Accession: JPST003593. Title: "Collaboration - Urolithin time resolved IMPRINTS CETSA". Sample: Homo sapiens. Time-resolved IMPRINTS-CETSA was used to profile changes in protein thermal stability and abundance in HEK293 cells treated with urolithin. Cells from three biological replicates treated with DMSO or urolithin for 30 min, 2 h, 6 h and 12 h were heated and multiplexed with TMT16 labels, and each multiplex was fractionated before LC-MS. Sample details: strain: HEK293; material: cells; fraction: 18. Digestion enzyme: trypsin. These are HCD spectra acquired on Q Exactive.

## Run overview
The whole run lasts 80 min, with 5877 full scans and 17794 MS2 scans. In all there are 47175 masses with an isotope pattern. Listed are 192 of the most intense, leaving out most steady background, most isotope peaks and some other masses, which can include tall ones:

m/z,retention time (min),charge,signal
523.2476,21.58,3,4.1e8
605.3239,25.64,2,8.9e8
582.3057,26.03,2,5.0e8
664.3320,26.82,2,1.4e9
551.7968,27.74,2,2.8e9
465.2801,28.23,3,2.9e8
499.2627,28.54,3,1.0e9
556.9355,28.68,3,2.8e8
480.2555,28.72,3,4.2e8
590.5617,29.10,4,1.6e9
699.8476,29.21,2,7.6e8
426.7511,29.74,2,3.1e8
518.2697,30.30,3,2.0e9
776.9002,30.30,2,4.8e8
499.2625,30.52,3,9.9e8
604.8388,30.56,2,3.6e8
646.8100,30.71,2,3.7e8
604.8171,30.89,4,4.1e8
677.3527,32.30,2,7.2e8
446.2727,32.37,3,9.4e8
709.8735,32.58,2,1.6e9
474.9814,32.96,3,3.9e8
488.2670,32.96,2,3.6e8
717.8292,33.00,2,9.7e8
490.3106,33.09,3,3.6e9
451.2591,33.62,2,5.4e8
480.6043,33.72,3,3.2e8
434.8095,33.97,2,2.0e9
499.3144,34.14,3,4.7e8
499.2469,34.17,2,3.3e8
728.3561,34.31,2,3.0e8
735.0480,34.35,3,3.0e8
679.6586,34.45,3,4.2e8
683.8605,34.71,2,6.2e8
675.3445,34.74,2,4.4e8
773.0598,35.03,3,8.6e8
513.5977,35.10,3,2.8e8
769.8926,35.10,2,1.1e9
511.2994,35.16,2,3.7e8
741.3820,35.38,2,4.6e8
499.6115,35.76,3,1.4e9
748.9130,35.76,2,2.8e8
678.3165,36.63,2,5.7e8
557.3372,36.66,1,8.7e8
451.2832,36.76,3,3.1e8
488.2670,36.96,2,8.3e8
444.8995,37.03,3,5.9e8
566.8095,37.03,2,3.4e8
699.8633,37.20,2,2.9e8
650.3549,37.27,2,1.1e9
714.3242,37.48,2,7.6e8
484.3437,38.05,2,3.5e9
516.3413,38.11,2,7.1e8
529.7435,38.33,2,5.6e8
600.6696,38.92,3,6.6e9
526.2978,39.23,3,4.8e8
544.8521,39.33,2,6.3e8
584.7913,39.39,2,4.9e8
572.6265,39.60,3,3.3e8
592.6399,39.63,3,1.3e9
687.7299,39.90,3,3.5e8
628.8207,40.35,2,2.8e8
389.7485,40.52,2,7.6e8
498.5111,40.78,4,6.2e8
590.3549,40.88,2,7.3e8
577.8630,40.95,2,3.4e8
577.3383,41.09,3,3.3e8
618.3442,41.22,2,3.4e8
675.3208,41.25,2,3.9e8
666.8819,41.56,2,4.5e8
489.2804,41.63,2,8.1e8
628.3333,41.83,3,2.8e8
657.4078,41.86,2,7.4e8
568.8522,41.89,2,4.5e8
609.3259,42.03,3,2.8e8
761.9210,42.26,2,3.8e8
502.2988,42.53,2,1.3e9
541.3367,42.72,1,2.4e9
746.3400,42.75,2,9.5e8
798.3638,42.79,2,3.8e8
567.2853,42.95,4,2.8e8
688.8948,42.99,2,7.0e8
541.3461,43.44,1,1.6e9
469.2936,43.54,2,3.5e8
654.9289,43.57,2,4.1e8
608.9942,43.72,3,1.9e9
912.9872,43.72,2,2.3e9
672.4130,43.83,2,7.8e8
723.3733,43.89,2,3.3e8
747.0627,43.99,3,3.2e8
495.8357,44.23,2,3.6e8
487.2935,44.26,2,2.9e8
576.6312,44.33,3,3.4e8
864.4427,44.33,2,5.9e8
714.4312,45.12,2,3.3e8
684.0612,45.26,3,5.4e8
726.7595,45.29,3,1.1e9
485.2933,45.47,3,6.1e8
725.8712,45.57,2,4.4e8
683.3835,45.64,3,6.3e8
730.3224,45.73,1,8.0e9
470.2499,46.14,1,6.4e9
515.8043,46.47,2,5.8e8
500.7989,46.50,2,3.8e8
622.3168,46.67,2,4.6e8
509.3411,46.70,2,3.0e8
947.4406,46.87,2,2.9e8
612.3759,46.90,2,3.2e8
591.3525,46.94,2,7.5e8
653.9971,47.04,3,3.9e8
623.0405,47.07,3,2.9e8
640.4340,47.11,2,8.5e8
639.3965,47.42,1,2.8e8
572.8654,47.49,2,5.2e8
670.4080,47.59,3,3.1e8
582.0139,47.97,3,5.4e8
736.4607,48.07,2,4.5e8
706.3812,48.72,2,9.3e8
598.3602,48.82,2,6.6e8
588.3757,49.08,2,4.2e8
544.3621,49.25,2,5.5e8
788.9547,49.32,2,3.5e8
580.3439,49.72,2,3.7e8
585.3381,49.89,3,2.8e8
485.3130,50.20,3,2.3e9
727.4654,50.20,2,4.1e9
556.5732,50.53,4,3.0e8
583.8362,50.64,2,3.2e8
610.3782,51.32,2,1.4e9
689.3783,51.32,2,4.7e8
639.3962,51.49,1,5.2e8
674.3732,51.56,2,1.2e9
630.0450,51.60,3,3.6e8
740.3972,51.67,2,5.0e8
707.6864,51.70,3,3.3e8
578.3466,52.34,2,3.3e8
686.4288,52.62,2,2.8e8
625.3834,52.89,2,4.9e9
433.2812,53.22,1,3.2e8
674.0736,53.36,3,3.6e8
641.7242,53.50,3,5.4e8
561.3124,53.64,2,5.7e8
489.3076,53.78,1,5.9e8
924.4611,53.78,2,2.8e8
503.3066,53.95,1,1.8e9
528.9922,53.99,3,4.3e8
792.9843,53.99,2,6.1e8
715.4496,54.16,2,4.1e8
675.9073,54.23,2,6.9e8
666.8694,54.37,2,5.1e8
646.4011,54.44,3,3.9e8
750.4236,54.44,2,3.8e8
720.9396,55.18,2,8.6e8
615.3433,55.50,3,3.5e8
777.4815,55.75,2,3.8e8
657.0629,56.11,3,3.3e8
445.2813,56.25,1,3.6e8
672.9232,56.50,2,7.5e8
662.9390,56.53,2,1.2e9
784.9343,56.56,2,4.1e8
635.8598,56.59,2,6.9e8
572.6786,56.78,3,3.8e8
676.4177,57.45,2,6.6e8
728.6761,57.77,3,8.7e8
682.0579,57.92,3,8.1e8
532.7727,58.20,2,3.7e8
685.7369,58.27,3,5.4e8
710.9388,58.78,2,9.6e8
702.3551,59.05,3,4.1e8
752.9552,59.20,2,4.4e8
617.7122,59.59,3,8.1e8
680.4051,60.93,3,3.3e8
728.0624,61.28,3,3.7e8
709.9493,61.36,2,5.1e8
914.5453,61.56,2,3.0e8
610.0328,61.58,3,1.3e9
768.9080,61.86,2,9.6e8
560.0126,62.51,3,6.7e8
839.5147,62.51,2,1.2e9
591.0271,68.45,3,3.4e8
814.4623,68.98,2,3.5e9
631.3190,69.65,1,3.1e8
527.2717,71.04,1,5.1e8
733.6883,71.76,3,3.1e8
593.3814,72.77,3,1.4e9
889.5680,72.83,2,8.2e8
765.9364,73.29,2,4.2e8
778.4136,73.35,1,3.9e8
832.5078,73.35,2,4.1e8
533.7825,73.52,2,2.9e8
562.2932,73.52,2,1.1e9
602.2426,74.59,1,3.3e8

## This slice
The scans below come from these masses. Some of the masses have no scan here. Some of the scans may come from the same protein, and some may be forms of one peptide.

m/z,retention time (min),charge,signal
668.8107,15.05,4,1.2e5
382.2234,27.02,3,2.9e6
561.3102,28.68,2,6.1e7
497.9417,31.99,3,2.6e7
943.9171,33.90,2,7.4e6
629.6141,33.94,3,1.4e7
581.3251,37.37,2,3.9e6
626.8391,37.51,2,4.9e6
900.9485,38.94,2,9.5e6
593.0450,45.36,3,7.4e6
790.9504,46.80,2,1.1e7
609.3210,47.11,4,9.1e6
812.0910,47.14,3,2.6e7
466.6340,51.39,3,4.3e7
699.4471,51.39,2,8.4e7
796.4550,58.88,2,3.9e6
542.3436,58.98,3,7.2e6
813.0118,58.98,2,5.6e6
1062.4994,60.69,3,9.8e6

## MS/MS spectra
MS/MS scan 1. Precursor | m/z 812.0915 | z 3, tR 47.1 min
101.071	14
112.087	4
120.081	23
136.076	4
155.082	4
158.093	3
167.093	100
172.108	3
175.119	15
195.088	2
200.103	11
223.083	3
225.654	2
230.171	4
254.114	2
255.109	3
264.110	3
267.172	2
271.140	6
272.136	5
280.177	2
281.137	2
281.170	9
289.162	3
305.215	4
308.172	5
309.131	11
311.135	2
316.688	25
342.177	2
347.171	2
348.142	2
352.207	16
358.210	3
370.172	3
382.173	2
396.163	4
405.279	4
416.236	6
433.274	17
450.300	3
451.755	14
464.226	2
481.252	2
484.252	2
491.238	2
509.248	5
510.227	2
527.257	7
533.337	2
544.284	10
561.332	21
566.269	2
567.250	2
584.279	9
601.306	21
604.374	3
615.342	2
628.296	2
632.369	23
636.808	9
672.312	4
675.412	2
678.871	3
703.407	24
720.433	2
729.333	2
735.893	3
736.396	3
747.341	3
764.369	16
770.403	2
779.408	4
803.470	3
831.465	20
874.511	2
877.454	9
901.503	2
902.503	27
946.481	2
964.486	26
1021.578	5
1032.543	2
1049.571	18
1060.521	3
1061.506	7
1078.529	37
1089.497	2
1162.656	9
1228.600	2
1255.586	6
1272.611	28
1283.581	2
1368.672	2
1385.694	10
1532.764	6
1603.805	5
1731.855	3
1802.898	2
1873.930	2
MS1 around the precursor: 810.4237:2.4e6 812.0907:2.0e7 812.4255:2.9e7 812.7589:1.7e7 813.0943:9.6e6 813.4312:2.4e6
First choice: [TMTpro]-QQAAQAFIH[Carbamidomethyl]NSLYGPGTNR
Assignment confidence: 0.90
Also possible: none
What each peak is: imm Q at 101.071; imm R-NH3 at 112.087; imm F at 120.081; imm Y at 136.076; int GP at 155.082; y1-NH3 at 158.093; int QA-CO at 172.108; y1 at 175.119; int QA at 200.103; int QAA at 271.140; y2-NH3 at 272.136; int IH[Carbamidomethyl]-CO at 280.177; int H[Carbamidomethyl]N-CO at 281.137; y2 at 289.162; intact tag at 305.215; int IH[Carbamidomethyl] at 308.172; int H[Carbamidomethyl]N at 309.131; int AAQA at 342.177; int QAF at 347.171; int PGTN at 370.172; int H[Carbamidomethyl]NS at 396.163; a1 at 405.279; b1 at 433.274; int IH[Carbamidomethyl]NS at 509.248; y5-NH3 at 527.257; a2 at 533.337; y5 at 544.284; b2 at 561.332; y6-NH3 at 584.279; y6 at 601.306; a3 at 604.374; b3-NH3 at 615.342; y11-NH3++ at 628.296; b3 at 632.369; y11++ at 636.808; a4 at 675.412; b9++ at 678.871; b4 at 703.407; b10++ at 735.893; b10++ isotope at 736.396; y7-NH3 at 747.341; y7 at 764.369; b11-H2O++ at 770.403; b11++ at 779.408; a5 at 803.470; b5 at 831.465; a6 at 874.511; y8 at 877.454; b6 at 902.503; y9-H2O at 946.481; y9 at 964.486; a7 at 1021.578; b7-NH3 at 1032.543; b7 at 1049.571; y10-H2O at 1060.521; y10-NH3 at 1061.506; y10 at 1078.529; b8 at 1162.656; y11-NH3 at 1255.586; y11 at 1272.611; y12-NH3 at 1368.672; y12 at 1385.694; y13 at 1532.764; y14 at 1603.805; y15 at 1731.855; y16 at 1802.898; y17 at 1873.930

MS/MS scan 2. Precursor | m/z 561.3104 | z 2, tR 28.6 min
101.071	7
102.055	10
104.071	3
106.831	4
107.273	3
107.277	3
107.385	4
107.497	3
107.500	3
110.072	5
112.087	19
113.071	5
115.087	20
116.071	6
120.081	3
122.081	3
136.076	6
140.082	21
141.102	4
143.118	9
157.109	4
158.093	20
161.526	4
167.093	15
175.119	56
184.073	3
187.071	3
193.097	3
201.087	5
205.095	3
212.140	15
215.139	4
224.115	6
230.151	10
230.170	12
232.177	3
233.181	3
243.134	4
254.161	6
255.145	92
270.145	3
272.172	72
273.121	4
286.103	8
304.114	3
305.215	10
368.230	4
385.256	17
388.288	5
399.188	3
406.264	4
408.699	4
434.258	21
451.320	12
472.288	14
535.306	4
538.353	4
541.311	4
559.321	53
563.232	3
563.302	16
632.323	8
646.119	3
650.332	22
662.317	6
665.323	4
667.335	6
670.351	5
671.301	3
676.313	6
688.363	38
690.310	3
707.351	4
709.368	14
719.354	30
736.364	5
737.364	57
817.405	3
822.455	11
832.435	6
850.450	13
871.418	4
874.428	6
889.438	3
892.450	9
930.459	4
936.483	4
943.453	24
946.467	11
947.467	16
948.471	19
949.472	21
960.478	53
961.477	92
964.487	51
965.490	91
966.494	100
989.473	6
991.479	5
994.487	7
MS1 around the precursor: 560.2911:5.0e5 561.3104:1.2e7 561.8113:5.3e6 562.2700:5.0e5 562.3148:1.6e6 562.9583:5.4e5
First choice: [TMTpro]-EESSIPR
Assignment confidence: 0.99
Also possible: none
What each peak is: imm E at 102.055; imm R-NH3 at 112.087; y1-H2O at 157.109; y1-NH3 at 158.093; y1 at 175.119; y2-H2O at 254.161; y2-NH3 at 255.145; y2 at 272.172; int ESS-H2O at 286.103; int ESS at 304.114; intact tag at 305.215; y3-NH3 at 368.230; y3 at 385.256; a1 at 406.264; b1 at 434.258; y4 at 472.288; a2 at 535.306; y5-H2O at 541.311; y5 at 559.321; b2 at 563.302; b3-H2O at 632.323; b3 at 650.332; y6-H2O at 670.351; y6 at 688.363; a4 at 709.368; b4-H2O at 719.354; b4 at 737.364; a5 at 822.455; b5-H2O at 832.435; b5 at 850.450

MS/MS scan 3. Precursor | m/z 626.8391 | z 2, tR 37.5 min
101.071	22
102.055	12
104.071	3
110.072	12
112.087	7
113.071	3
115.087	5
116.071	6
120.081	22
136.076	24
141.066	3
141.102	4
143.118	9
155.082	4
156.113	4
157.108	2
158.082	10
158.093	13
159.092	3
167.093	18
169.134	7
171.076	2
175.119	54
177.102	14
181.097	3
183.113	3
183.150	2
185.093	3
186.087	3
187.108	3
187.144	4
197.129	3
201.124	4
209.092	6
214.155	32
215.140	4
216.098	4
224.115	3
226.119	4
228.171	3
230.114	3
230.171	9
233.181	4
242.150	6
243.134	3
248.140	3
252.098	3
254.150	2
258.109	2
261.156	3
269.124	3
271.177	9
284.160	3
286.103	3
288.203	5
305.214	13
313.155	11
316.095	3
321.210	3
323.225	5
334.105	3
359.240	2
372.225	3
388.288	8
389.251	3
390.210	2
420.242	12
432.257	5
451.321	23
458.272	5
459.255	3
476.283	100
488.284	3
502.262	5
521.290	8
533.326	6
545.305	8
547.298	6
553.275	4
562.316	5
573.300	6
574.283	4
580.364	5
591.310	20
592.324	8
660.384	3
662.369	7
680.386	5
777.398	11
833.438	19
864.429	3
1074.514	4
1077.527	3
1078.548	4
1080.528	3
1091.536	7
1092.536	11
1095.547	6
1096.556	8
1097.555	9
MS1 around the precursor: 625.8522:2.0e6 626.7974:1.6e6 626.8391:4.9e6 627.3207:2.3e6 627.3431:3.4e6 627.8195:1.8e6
First choice: [TMTpro]-DLEDSTLR
Assignment confidence: 0.99
Also possible: none
What each peak is: imm E at 102.055; imm R-NH3 at 112.087; y1-H2O at 157.108; y1-NH3 at 158.093; y1 at 175.119; y2-NH3 at 271.177; y2 at 288.203; intact tag at 305.214; y3-NH3 at 372.225; y3 at 389.251; b1 at 420.242; y4-H2O at 458.272; y4-NH3 at 459.255; y4 at 476.283; b2 at 533.326; y5-H2O at 573.300; y5-NH3 at 574.283; y5 at 591.310; b3 at 662.369; b4 at 777.398; y7 at 833.438; b5 at 864.429

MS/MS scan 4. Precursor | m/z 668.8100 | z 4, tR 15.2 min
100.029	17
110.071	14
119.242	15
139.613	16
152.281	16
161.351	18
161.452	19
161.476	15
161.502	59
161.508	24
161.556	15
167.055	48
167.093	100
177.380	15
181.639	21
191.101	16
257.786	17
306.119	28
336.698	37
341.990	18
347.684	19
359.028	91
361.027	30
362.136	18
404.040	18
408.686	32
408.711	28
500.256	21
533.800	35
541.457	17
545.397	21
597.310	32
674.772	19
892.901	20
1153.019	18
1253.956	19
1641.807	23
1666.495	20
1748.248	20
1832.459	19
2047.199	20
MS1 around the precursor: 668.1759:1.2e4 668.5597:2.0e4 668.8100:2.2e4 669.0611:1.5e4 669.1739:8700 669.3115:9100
First choice: not identified

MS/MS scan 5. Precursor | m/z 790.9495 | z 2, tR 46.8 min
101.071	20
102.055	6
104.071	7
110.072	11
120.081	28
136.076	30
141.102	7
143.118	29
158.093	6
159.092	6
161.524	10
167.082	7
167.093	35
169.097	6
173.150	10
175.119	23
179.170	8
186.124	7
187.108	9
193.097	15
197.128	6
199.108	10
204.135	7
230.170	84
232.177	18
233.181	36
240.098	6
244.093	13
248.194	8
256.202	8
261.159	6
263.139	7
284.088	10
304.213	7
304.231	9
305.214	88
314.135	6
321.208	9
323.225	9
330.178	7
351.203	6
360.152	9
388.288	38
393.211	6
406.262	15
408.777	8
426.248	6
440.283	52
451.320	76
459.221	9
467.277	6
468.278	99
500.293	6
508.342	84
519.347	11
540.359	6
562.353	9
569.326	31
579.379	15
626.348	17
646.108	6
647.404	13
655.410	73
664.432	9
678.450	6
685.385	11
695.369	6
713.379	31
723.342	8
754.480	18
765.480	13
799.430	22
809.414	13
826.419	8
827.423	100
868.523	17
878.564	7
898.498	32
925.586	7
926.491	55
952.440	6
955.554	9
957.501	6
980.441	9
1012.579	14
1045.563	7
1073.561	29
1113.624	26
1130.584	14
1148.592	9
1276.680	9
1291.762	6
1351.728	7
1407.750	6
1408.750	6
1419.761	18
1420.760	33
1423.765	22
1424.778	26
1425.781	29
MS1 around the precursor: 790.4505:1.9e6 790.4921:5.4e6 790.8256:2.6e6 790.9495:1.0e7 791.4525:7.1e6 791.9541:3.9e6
First choice: [TMTpro]-YTGSNVFGK[TMTpro]
Assignment confidence: 0.99
Also possible: none
What each peak is: imm F at 120.081; imm Y at 136.076; intact tag at 305.214; int TGSN at 360.152; y5-NH3++ at 426.248; a1 at 440.283; y1 at 451.320; b1 at 468.278; y2 at 508.342; b2 at 569.326; b3 at 626.348; y3 at 655.410; a4 at 685.385; b4-H2O at 695.369; b4 at 713.379; y4 at 754.480; a5 at 799.430; b5-H2O at 809.414; b5 at 827.423; y5 at 868.523; a6 at 898.498; b6 at 926.491; y6 at 955.554; y7 at 1012.579; a7 at 1045.563; b7 at 1073.561; y8 at 1113.624; b8 at 1130.584

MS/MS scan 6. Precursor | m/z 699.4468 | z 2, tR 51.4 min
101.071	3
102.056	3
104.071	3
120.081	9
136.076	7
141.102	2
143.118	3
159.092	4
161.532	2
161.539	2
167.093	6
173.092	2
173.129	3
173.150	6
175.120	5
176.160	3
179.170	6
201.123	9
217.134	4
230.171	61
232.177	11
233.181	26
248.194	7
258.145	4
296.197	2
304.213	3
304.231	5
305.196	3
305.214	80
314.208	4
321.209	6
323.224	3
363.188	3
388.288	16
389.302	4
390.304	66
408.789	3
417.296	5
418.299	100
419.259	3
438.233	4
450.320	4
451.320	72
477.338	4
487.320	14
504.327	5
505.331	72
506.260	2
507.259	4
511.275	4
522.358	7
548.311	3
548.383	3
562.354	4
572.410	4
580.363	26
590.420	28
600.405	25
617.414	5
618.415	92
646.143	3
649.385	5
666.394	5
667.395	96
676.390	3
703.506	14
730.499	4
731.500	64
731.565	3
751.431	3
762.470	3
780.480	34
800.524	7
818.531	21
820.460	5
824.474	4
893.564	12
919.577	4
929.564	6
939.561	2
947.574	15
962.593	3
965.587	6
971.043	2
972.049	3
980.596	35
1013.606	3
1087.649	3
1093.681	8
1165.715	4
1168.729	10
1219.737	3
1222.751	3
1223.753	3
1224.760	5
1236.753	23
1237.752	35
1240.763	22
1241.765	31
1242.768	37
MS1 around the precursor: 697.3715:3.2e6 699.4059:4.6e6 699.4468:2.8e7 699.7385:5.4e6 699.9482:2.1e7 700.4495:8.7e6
First choice: [TMTpro]-ISLISEK[TMTpro]
Assignment confidence: 0.85
Also possible: [TMTpro]-LSLLSEK[TMTpro] 0.05; [TMTpro]-ISLLSEK[TMTpro] 0.05
What each peak is (best match): imm E at 102.056; int SL-CO at 173.129; int SL at 201.123; int SLI-H2O at 296.197; intact tag at 305.214; int SLI at 314.208; a1 at 390.304; b1 at 418.299; y1 at 451.320; a2 at 477.338; b2-H2O at 487.320; b2 at 505.331; y2-H2O at 562.354; y2 at 580.363; a3 at 590.420; b3-H2O at 600.405; b3 at 618.415; y3-H2O at 649.385; y3 at 667.395; a4 at 703.506; b4 at 731.500; y4-H2O at 762.470; y4 at 780.480; b5-H2O at 800.524; b5 at 818.531; y5 at 893.564; a6 at 919.577; b6-H2O at 929.564; b6 at 947.574; y6-H2O at 962.593; y6 at 980.596

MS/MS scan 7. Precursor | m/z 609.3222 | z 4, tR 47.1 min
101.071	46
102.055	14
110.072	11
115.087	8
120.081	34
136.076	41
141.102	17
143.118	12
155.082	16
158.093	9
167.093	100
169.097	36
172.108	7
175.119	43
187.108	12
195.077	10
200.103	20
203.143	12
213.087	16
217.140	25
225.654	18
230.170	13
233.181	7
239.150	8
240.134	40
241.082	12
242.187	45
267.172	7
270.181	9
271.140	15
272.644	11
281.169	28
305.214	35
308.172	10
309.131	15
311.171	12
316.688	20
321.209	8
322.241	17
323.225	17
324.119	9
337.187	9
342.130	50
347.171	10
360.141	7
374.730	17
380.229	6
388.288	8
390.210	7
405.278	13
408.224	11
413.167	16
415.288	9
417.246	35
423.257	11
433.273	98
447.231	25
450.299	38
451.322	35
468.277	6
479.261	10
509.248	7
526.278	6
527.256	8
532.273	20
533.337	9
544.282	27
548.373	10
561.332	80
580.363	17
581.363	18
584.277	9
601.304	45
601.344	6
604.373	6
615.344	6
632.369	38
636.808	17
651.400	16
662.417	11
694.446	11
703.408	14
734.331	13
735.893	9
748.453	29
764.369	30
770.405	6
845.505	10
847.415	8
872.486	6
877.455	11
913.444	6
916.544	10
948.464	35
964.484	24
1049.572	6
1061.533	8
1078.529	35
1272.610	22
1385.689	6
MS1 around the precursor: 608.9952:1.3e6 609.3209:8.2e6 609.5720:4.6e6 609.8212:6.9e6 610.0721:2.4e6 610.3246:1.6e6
The same neutral mass as scan 1, in a different charge state and at about the same time. The peaks in common include scan 1's y6, y7, y8, y9, y10, y11, y11++ and y12.
First choice: [TMTpro]-QQAAQAFIH[Carbamidomethyl]NSLYGPGTNR
Assignment confidence: 0.90
Also possible: none
What each peak is: imm Q at 101.071; imm H at 110.072; imm F at 120.081; imm Y at 136.076; y1-NH3 at 158.093; y1 at 175.119; int QAA at 271.140; y5++ at 272.644; intact tag at 305.214; int QAF at 347.171; y3 at 390.210; a1 at 405.278; b1 at 433.273; y4 at 447.231; int IH[Carbamidomethyl]NS at 509.248; y5-H2O at 526.278; y5-NH3 at 527.256; a2 at 533.337; y5 at 544.282; b2 at 561.332; y6-NH3 at 584.277; y6 at 601.304; a3 at 604.373; b3-NH3 at 615.344; b3 at 632.369; y11++ at 636.808; b4 at 703.408; b10++ at 735.893; y7 at 764.369; b11-H2O++ at 770.405; y8 at 877.455; y9 at 964.484; b7 at 1049.572; y10 at 1078.529; y11 at 1272.610; y12 at 1385.689

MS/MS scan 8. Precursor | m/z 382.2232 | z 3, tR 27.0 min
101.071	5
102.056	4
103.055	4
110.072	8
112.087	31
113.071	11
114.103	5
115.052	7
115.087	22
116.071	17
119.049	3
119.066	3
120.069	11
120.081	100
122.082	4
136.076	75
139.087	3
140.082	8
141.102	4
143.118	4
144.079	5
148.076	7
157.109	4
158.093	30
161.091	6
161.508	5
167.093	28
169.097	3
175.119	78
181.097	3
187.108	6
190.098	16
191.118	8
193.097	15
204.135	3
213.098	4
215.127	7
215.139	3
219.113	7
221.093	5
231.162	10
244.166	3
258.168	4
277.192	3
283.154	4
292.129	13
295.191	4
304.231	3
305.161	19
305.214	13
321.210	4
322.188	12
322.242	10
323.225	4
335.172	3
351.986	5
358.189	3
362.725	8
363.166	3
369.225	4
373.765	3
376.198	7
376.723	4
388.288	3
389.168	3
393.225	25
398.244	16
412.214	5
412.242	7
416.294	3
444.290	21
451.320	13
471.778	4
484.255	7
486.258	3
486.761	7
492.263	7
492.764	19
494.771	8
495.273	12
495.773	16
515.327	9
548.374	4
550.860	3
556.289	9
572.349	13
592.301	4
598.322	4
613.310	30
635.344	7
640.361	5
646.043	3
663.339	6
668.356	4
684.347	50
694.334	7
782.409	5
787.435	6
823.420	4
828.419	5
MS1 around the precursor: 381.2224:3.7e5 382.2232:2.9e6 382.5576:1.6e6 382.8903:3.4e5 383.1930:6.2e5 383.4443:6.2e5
First choice: [TMTpro]-RAGYAFR
Assignment confidence: 0.99
Also possible: none
What each peak is: imm R-NH3 at 112.087; imm F at 120.081; imm Y at 136.076; y1-H2O at 157.109; y1-NH3 at 158.093; y1 at 175.119; int AF-CO at 191.118; int GY-CO at 193.097; int AF at 219.113; int GY at 221.093; b1++ at 231.162; b2-NH3++ at 258.168; int AGY at 292.129; b3++ at 295.191; y2-NH3 at 305.161; intact tag at 305.214; y2 at 322.188; int AGYA at 363.166; y3-NH3 at 376.198; b4++ at 376.723; y3 at 393.225; b5++ at 412.242; b2-NH3 at 515.327; y4 at 556.289; b3-NH3 at 572.349; y5 at 613.310; y6 at 684.347

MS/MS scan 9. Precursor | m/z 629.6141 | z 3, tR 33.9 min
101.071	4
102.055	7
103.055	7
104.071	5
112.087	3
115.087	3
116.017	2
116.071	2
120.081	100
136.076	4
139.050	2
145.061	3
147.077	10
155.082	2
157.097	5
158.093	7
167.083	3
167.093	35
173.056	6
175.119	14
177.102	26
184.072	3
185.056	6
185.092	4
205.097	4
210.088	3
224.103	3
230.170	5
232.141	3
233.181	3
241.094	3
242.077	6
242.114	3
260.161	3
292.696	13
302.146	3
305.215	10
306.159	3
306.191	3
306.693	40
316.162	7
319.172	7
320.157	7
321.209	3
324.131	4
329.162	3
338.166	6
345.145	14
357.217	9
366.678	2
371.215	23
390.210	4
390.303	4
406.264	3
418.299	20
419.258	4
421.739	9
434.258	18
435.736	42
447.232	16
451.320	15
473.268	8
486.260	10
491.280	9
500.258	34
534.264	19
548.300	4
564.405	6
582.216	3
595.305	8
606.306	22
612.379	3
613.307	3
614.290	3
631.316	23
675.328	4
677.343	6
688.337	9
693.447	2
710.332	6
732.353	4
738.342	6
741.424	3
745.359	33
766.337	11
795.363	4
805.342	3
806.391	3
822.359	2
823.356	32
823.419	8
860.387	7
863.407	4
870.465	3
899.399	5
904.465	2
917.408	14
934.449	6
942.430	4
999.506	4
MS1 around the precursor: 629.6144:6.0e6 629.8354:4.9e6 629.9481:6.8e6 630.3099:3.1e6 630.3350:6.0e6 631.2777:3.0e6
First choice: [TMTpro]-EGDC[Carbamidomethyl]GFGDGGPSGASGR
Assignment confidence: 0.99
Also possible: none
What each peak is: imm E at 102.055; imm R-NH3 at 112.087; imm F at 120.081; int SG at 145.061; int GP at 155.082; int PS-CO at 157.097; y1-NH3 at 158.093; int PS-H2O at 167.083; int GD at 173.056; y1 at 175.119; int GF-CO at 177.102; int PS at 185.092; int GF at 205.097; int GPS-H2O at 224.103; y2 at 232.141; int GPS at 242.114; y3-NH3 at 302.146; intact tag at 305.215; y7++ at 316.162; y3 at 319.172; y4 at 390.210; a1 at 406.264; b1 at 434.258; y5 at 447.232; b2-H2O at 473.268; b2 at 491.280; y6 at 534.264; b3 at 606.306; y7-H2O at 613.307; y7-NH3 at 614.290; y7 at 631.316; y8 at 688.337; a4 at 738.342; y9 at 745.359; b4 at 766.337; a5 at 795.363; b5-H2O at 805.342; b5 at 823.356; y10 at 860.387; y11-H2O at 899.399; y11 at 917.408

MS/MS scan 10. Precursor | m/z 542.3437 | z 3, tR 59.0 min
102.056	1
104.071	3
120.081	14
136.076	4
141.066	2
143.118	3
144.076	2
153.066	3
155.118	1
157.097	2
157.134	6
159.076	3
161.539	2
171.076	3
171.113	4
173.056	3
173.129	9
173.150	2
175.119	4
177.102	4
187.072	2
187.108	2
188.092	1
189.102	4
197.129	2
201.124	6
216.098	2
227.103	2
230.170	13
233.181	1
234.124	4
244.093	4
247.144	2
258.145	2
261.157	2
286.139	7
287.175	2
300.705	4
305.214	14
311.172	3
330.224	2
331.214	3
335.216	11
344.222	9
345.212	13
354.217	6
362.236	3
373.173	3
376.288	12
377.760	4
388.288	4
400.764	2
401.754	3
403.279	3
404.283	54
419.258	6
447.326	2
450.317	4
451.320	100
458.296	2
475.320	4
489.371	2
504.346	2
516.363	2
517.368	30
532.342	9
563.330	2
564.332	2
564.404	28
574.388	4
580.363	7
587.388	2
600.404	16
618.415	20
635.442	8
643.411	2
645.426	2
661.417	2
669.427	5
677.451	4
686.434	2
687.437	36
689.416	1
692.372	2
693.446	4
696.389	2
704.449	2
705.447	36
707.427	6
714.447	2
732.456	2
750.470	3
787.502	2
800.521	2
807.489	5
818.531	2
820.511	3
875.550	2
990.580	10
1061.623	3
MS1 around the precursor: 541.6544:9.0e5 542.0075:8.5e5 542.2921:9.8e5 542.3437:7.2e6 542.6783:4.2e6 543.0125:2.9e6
First choice: [TMTpro]-VLTSLGDAIK[TMTpro]
Assignment confidence: 0.99
Also possible: none
What each peak is: int LG-CO at 143.118; int DA-CO at 159.076; int LG at 171.113; int GD at 173.056; int SL-CO at 173.129; int DA at 187.072; int SL at 201.124; int GDA at 244.093; int SLG at 258.145; int LGD at 286.139; intact tag at 305.214; int SLGD at 373.173; a1 at 376.288; b1 at 404.283; y1 at 451.320; a2 at 489.371; b2 at 517.368; y2 at 564.404; b3-H2O at 600.404; b3 at 618.415; y3 at 635.442; a4 at 677.451; b4-H2O at 687.437; b4 at 705.447; y4-H2O at 732.456; y4 at 750.470; b5-H2O at 800.521; y5 at 807.489; b5 at 818.531; b6 at 875.550; b7 at 990.580; b8 at 1061.623

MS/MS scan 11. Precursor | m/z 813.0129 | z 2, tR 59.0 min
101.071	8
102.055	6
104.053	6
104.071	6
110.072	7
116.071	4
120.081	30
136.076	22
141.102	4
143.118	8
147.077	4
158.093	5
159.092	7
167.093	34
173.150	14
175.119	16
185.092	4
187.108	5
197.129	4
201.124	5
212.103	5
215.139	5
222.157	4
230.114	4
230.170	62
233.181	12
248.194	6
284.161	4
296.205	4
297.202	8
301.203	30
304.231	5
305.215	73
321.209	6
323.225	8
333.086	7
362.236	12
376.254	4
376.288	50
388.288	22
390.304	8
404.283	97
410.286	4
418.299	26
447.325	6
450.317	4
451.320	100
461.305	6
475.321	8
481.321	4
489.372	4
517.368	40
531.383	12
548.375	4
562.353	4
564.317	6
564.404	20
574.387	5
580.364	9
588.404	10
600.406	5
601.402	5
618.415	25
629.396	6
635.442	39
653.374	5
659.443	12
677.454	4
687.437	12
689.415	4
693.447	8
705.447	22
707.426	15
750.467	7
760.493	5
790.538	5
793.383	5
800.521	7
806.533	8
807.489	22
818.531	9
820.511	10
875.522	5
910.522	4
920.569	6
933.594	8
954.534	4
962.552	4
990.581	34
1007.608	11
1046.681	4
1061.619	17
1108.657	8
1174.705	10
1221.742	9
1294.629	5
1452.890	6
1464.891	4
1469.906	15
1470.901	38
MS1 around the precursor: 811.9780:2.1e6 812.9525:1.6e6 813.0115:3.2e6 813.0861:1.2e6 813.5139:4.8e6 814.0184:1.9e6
The same neutral mass as scan 10, at another charge and at about the same time. Shared peaks include scan 10's b5, b7, b8, y1, y2, y3, y4 and y5.
First choice: [TMTpro]-VLTSLGDAIK[TMTpro]
Assignment confidence: 0.99
Also possible: none
What each peak is: int LT-H2O at 197.129; int SL at 201.124; int LT at 215.139; intact tag at 305.215; a1 at 376.288; b1 at 404.283; y1 at 451.320; a2 at 489.372; b2 at 517.368; y2 at 564.404; b3-H2O at 600.406; b3 at 618.415; y3 at 635.442; a4 at 677.454; b4-H2O at 687.437; b4 at 705.447; y4 at 750.467; a5 at 790.538; b5-H2O at 800.521; y5 at 807.489; b5 at 818.531; y6 at 920.569; b7 at 990.581; y7 at 1007.608; b8 at 1061.619; y8 at 1108.657; b9 at 1174.705; y9 at 1221.742

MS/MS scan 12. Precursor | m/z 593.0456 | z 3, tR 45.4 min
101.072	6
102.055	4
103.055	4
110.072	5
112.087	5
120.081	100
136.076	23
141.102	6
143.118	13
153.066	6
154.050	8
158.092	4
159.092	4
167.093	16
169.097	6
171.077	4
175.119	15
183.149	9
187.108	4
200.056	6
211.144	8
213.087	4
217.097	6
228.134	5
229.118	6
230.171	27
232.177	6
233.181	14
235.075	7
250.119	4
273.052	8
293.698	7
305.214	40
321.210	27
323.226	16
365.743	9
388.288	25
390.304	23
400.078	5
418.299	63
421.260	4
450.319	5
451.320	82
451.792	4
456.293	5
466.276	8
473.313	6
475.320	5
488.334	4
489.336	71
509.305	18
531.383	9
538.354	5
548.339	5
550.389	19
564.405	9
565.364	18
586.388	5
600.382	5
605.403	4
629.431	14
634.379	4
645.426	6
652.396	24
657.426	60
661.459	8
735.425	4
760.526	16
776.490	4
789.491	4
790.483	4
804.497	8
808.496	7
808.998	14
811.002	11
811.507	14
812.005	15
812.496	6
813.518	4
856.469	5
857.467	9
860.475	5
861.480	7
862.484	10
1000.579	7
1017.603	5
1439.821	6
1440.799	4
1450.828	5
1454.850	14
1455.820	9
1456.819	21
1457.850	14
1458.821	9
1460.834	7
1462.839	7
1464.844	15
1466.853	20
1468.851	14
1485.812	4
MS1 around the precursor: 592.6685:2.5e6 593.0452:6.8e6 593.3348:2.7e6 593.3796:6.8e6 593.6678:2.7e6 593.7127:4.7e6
First choice: [TMTpro]-ILNTRDPIVK[TMTpro]
Assignment confidence: 0.99
Also possible: none
What each peak is: imm R-NH3 at 112.087; intact tag at 305.214; a1 at 390.304; b1 at 418.299; y1 at 451.320; b5++ at 451.792; b6++ at 509.305; b2 at 531.383; y2 at 550.389; b3 at 645.426; y4 at 760.526; b6-NH3 at 1000.579; b6 at 1017.603

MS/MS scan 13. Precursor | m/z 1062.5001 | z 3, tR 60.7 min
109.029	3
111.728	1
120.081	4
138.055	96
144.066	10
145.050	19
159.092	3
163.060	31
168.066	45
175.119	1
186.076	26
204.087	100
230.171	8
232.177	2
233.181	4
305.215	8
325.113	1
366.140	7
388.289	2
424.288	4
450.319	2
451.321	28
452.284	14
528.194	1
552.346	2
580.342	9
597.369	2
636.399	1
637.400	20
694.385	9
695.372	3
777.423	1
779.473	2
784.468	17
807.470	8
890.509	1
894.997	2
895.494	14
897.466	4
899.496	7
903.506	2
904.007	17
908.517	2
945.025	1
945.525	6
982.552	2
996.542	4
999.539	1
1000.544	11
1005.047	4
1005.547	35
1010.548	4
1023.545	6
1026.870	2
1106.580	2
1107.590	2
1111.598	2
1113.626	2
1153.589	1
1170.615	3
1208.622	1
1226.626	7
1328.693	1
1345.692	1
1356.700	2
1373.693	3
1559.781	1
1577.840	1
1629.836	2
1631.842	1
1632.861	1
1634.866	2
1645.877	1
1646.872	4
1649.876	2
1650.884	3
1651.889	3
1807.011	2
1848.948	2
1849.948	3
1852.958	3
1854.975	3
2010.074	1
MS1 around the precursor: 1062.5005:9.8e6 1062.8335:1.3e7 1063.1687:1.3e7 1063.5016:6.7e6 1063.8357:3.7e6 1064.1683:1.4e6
First choice: [TMTpro]-FQN[Glycan:HexNAc2Hex6]ITDFWK[TMTpro]
Assignment confidence: 0.90
Also possible: none
What each peak is: imm F at 120.081; HexNAc fragment at 138.055; HexNAc fragment at 144.066; imm W at 159.092; HexNAc-2H2O at 168.066; HexNAc-H2O at 186.076; HexNAc at 204.087; intact tag at 305.215; HexHexNAc at 366.140; a1 at 424.288; y1 at 451.321; b1 at 452.284; Hex2HexNAc at 528.194; a2 at 552.346; b2 at 580.342; y2 at 637.400; b3 at 694.385; a4 at 779.473; y3 at 784.468; b4 at 807.470; b5-H2O at 890.509; y4 at 899.496; Y0++ at 904.007; b5 at 908.517; y5 at 1000.544; b6 at 1023.545; y6 at 1113.626; b7-NH3 at 1153.589; b7 at 1170.615; a8 at 1328.693; b8 at 1356.700; Y0 at 1807.011; Y1 at 2010.074

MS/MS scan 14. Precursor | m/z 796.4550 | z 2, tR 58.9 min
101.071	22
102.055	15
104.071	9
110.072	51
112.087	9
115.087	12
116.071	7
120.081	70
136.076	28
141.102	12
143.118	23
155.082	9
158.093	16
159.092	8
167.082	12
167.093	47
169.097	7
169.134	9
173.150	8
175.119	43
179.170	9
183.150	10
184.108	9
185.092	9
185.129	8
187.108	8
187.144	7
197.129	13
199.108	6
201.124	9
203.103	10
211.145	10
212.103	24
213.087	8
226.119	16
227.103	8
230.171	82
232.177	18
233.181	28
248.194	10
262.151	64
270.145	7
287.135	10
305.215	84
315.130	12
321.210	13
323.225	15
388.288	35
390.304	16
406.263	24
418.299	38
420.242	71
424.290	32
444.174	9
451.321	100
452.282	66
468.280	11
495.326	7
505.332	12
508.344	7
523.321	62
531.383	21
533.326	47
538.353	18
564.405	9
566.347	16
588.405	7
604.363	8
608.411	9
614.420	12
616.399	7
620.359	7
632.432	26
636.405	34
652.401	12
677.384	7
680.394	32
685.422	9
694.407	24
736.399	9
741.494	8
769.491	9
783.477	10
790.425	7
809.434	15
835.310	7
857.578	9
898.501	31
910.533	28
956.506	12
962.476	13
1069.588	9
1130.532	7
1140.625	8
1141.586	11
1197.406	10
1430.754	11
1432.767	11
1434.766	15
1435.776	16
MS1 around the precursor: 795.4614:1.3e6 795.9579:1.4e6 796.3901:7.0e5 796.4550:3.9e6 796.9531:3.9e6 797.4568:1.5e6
First choice: [TMTpro]-FALFDQDK[TMTpro]
Assignment confidence: 0.99
Also possible: none
What each peak is: imm Q at 101.071; imm F at 120.081; intact tag at 305.215; a1 at 424.290; y1 at 451.321; b1 at 452.282; a2 at 495.326; b2 at 523.321; y2 at 566.347; a3 at 608.411; b3 at 636.405; y3-NH3 at 677.384; y3 at 694.407; b4 at 783.477; y4 at 809.434; b5 at 898.501; y5 at 956.506; y6 at 1069.588; y7 at 1140.625; b7 at 1141.586

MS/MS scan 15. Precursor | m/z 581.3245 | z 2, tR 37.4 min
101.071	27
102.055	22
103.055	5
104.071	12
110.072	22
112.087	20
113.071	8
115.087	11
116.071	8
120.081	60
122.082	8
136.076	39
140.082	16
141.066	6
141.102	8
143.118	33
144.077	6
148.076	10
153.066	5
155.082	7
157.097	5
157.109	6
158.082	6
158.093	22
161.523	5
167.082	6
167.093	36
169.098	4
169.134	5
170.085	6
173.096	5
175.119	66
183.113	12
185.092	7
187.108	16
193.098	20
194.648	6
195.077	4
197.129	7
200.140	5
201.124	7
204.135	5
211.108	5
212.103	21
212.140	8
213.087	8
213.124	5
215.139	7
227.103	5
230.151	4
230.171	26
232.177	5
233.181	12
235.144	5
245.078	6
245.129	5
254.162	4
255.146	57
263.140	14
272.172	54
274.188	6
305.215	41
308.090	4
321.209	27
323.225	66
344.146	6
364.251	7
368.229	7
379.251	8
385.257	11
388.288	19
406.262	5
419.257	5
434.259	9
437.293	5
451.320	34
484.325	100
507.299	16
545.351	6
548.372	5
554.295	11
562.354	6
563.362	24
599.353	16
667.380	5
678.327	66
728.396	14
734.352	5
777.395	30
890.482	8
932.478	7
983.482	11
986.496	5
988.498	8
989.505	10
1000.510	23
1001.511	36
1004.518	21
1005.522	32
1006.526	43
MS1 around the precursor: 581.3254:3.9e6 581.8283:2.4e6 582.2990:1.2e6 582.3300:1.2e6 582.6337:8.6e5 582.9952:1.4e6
First choice: [TMTpro]-EEDVIPR
Assignment confidence: 0.99
Also possible: none
What each peak is: imm E at 102.055; imm R-NH3 at 112.087; y1-H2O at 157.109; y1-NH3 at 158.093; y1 at 175.119; y2-H2O at 254.162; y2-NH3 at 255.146; y2 at 272.172; intact tag at 305.215; int EDV at 344.146; y3-NH3 at 368.229; y3 at 385.257; a1 at 406.262; b1 at 434.259; y4 at 484.325; y5 at 599.353; b3 at 678.327; y6 at 728.396; b4 at 777.395; b5 at 890.482

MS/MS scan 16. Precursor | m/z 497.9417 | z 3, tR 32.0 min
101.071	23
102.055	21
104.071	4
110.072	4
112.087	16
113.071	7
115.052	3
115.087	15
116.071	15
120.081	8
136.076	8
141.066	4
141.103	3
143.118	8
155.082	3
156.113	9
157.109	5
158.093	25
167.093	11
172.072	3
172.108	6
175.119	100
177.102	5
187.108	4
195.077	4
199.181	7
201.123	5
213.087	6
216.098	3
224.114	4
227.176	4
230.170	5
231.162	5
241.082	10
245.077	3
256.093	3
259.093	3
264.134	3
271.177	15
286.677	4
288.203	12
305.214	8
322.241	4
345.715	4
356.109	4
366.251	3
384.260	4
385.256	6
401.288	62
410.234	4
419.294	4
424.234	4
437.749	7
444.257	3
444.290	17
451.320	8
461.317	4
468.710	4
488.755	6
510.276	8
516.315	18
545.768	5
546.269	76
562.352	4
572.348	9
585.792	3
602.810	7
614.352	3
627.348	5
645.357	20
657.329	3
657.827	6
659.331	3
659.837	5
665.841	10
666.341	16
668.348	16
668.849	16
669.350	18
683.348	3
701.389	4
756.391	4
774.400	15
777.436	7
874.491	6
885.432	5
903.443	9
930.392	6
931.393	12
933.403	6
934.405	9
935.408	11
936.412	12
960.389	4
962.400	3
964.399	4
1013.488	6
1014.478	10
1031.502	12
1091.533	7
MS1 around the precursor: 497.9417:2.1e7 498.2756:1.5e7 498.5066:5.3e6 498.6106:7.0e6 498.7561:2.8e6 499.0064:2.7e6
First choice: [TMTpro]-RQEEEDLLR
Assignment confidence: 0.99
Also possible: none
What each peak is: imm Q at 101.071; imm E at 102.055; imm R-NH3 at 112.087; y1-H2O at 157.109; y1-NH3 at 158.093; y1 at 175.119; int LL-CO at 199.181; int LL at 227.176; b1++ at 231.162; int EE-H2O at 241.082; int ED at 245.077; int EE at 259.093; y2-NH3 at 271.177; b2-NH3++ at 286.677; y2 at 288.203; intact tag at 305.214; y3-NH3 at 384.260; y3 at 401.288; b4++ at 424.234; b1 at 461.317; b5++ at 488.755; y4 at 516.315; b6++ at 546.269; b2-NH3 at 572.348; b7++ at 602.810; y5-H2O at 627.348; y5 at 645.357; b3-NH3 at 701.389; y6-H2O at 756.391; y6 at 774.400; y7-H2O at 885.432; y7 at 903.443; y8-H2O at 1013.488; y8-NH3 at 1014.478; y8 at 1031.502; b6 at 1091.533

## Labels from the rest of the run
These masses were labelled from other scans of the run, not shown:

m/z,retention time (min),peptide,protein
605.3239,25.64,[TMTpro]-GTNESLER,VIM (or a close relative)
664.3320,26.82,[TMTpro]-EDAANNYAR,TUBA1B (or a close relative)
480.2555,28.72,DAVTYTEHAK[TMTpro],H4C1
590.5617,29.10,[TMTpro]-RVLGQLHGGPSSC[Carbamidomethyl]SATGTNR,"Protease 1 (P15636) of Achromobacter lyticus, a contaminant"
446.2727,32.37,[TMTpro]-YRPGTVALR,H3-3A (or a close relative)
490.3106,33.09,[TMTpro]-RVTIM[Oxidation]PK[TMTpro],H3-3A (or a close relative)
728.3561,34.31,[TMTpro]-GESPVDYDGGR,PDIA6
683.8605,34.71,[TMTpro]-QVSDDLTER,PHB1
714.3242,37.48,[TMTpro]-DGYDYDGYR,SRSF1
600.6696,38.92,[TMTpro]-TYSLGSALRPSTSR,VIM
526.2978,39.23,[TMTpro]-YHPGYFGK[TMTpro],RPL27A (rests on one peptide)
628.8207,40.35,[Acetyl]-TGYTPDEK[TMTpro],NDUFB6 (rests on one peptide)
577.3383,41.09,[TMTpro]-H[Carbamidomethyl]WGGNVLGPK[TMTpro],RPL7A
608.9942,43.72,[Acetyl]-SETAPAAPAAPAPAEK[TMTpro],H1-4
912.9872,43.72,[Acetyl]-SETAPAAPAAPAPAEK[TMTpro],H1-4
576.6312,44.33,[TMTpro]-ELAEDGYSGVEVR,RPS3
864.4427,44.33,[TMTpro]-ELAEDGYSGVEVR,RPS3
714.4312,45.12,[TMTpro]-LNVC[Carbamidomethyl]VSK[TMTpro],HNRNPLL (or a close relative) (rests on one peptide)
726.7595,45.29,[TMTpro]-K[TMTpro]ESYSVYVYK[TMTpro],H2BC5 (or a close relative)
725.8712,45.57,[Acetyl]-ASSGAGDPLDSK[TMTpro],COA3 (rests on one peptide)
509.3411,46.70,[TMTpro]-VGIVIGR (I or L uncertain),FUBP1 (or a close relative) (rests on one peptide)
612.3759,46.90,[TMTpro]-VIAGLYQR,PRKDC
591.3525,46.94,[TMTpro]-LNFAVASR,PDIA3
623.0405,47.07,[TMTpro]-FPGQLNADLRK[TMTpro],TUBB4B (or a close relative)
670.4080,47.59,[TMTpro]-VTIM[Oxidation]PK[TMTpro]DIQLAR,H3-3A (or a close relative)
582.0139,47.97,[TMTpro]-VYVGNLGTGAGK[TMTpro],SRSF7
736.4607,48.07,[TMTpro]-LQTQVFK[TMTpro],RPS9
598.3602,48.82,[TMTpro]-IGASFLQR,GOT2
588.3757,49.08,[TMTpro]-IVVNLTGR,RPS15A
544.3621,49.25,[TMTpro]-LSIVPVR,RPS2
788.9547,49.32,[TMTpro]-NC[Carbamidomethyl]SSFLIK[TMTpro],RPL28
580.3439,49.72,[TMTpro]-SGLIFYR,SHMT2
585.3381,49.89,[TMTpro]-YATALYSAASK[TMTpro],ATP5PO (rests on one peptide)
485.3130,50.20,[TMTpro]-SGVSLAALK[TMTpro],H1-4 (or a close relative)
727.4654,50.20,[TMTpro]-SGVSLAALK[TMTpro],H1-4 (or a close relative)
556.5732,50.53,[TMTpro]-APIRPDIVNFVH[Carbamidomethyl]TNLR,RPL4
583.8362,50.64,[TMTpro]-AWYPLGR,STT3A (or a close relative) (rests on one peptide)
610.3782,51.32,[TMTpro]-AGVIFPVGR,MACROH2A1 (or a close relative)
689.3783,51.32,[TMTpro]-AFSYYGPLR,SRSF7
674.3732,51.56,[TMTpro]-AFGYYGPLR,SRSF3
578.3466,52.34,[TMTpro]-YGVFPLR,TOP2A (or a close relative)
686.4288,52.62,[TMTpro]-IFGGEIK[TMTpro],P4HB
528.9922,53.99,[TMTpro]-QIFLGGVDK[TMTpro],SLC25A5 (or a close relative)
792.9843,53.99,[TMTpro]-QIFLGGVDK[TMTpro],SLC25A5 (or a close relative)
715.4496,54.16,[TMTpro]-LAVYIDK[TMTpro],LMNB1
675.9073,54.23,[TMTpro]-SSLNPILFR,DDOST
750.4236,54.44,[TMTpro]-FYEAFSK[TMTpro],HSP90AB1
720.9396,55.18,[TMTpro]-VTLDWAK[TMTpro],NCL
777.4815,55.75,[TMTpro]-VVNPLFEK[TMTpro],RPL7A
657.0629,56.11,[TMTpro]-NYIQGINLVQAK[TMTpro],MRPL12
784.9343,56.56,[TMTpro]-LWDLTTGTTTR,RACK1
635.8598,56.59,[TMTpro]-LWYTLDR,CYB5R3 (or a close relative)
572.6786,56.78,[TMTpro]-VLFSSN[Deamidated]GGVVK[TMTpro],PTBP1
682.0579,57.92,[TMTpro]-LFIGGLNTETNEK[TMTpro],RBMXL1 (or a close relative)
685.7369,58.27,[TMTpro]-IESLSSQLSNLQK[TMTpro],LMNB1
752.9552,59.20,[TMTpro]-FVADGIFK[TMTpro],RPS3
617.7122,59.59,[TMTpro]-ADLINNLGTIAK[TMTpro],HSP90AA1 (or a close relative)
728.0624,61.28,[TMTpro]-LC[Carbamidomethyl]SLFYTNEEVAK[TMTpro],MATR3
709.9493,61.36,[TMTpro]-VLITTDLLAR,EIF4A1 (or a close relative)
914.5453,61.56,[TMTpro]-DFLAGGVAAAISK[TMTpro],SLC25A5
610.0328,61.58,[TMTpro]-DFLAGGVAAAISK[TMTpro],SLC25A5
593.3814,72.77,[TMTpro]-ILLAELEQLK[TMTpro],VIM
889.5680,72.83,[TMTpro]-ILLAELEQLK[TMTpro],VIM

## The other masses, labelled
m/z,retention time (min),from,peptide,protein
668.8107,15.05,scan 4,unassigned,-
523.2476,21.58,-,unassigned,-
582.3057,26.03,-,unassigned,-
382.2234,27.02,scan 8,[TMTpro]-RAGYAFR,MYO1B
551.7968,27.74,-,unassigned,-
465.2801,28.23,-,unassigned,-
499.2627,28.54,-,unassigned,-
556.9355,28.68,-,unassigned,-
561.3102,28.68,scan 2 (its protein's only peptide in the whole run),[TMTpro]-EESSIPR,HCCS (rests on one peptide)
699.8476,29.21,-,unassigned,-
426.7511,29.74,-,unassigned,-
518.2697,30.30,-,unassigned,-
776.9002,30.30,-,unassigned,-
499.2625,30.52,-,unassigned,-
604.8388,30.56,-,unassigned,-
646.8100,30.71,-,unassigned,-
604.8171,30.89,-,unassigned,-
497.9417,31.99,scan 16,[TMTpro]-RQEEEDLLR,IKBIP
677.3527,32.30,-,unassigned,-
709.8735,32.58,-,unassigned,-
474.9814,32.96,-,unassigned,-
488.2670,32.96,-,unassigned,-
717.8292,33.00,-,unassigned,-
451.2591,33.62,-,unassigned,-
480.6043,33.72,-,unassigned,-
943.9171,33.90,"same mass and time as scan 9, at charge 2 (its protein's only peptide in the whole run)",[TMTpro]-EGDC[Carbamidomethyl]GFGDGGPSGASGR,CPD (rests on one peptide)
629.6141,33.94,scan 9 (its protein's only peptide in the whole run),[TMTpro]-EGDC[Carbamidomethyl]GFGDGGPSGASGR,CPD (rests on one peptide)
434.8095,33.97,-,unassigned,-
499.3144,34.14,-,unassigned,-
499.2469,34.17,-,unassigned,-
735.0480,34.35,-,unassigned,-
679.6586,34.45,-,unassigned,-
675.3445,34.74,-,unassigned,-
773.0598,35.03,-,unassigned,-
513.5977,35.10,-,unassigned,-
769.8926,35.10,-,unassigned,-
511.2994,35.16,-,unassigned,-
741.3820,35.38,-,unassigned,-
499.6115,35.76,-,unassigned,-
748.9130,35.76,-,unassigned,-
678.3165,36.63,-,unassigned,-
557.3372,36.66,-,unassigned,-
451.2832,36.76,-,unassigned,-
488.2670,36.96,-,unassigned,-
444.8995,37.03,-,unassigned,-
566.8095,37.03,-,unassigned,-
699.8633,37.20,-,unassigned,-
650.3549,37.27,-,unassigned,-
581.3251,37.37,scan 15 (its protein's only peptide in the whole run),[TMTpro]-EEDVIPR,BAZ2B (rests on one peptide)
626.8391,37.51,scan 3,[TMTpro]-DLEDSTLR,IKBIP
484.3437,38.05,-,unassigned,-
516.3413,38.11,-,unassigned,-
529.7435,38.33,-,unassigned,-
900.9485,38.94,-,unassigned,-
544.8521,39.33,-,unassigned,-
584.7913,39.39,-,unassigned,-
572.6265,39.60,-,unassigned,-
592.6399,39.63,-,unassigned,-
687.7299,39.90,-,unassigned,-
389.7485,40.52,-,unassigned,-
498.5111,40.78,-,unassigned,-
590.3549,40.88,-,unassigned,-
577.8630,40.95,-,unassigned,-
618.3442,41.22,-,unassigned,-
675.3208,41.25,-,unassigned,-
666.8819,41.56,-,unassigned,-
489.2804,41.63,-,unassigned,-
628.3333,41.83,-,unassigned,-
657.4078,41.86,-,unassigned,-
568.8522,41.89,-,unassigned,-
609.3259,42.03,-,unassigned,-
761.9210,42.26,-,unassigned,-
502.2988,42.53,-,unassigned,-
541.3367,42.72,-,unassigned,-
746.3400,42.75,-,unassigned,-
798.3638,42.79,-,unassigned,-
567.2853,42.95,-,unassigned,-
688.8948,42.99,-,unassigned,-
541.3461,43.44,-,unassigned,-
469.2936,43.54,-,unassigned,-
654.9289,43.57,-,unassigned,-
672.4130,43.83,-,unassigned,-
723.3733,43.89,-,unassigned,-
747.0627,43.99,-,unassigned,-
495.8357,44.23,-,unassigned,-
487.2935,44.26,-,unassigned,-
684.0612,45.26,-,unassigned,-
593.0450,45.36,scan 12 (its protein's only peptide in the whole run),[TMTpro]-ILNTRDPIVK[TMTpro],ARMCX3 (rests on one peptide)
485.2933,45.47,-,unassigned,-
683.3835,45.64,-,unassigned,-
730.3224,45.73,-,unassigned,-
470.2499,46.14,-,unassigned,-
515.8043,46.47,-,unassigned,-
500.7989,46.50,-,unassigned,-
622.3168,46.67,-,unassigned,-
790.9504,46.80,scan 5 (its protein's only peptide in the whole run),[TMTpro]-YTGSNVFGK[TMTpro],OTULINL (rests on one peptide)
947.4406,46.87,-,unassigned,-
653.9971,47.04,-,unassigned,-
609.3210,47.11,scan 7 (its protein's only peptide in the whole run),[TMTpro]-QQAAQAFIH[Carbamidomethyl]NSLYGPGTNR,NOL7 (rests on one peptide)
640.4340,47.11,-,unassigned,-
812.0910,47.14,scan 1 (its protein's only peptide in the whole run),[TMTpro]-QQAAQAFIH[Carbamidomethyl]NSLYGPGTNR,NOL7 (rests on one peptide)
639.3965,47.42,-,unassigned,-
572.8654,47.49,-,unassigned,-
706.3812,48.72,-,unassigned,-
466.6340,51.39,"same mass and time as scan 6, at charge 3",[TMTpro]-ISLISEK[TMTpro],IKBIP (or a close relative)
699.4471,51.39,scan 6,[TMTpro]-ISLISEK[TMTpro],IKBIP (or a close relative)
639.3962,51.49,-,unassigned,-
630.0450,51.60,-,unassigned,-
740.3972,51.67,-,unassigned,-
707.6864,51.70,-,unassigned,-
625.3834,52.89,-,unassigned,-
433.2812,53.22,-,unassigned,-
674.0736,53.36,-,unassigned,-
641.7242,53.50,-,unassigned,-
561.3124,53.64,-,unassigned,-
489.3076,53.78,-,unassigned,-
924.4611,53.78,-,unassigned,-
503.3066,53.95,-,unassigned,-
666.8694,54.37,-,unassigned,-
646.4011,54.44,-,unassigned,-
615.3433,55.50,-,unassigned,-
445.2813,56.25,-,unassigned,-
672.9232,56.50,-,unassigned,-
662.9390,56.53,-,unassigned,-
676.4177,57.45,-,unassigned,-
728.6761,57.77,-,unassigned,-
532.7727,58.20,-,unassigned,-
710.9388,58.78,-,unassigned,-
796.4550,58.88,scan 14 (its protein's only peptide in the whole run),[TMTpro]-FALFDQDK[TMTpro],CPNE2 (rests on one peptide)
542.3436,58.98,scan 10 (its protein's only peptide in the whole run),[TMTpro]-VLTSLGDAIK[TMTpro],HBG2 (or a close relative) (rests on one peptide)
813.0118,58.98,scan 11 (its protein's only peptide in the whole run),[TMTpro]-VLTSLGDAIK[TMTpro],HBG2 (or a close relative) (rests on one peptide)
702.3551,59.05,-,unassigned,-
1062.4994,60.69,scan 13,[TMTpro]-FQN[Glycan:HexNAc2Hex6]ITDFWK[TMTpro],IKBIP
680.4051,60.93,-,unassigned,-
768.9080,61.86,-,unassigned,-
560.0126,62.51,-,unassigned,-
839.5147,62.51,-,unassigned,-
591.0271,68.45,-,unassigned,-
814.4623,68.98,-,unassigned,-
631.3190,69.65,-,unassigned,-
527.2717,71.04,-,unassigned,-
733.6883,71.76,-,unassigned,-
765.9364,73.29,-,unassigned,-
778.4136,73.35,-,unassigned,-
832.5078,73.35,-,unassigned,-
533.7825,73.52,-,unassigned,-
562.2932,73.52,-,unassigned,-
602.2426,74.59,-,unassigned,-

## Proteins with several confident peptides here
- Scans 3, 6, 13 and 16: 4 peptides of Isoform 4 of Inhibitor of nuclear factor kappa-B kinase-interacting protein (IKBIP, Q70UQ0-4). These scans cover residues 93-99, 152-160, 204-211 and 218-226 of its 377 residues. 1 of the peptides could also come from a close relative.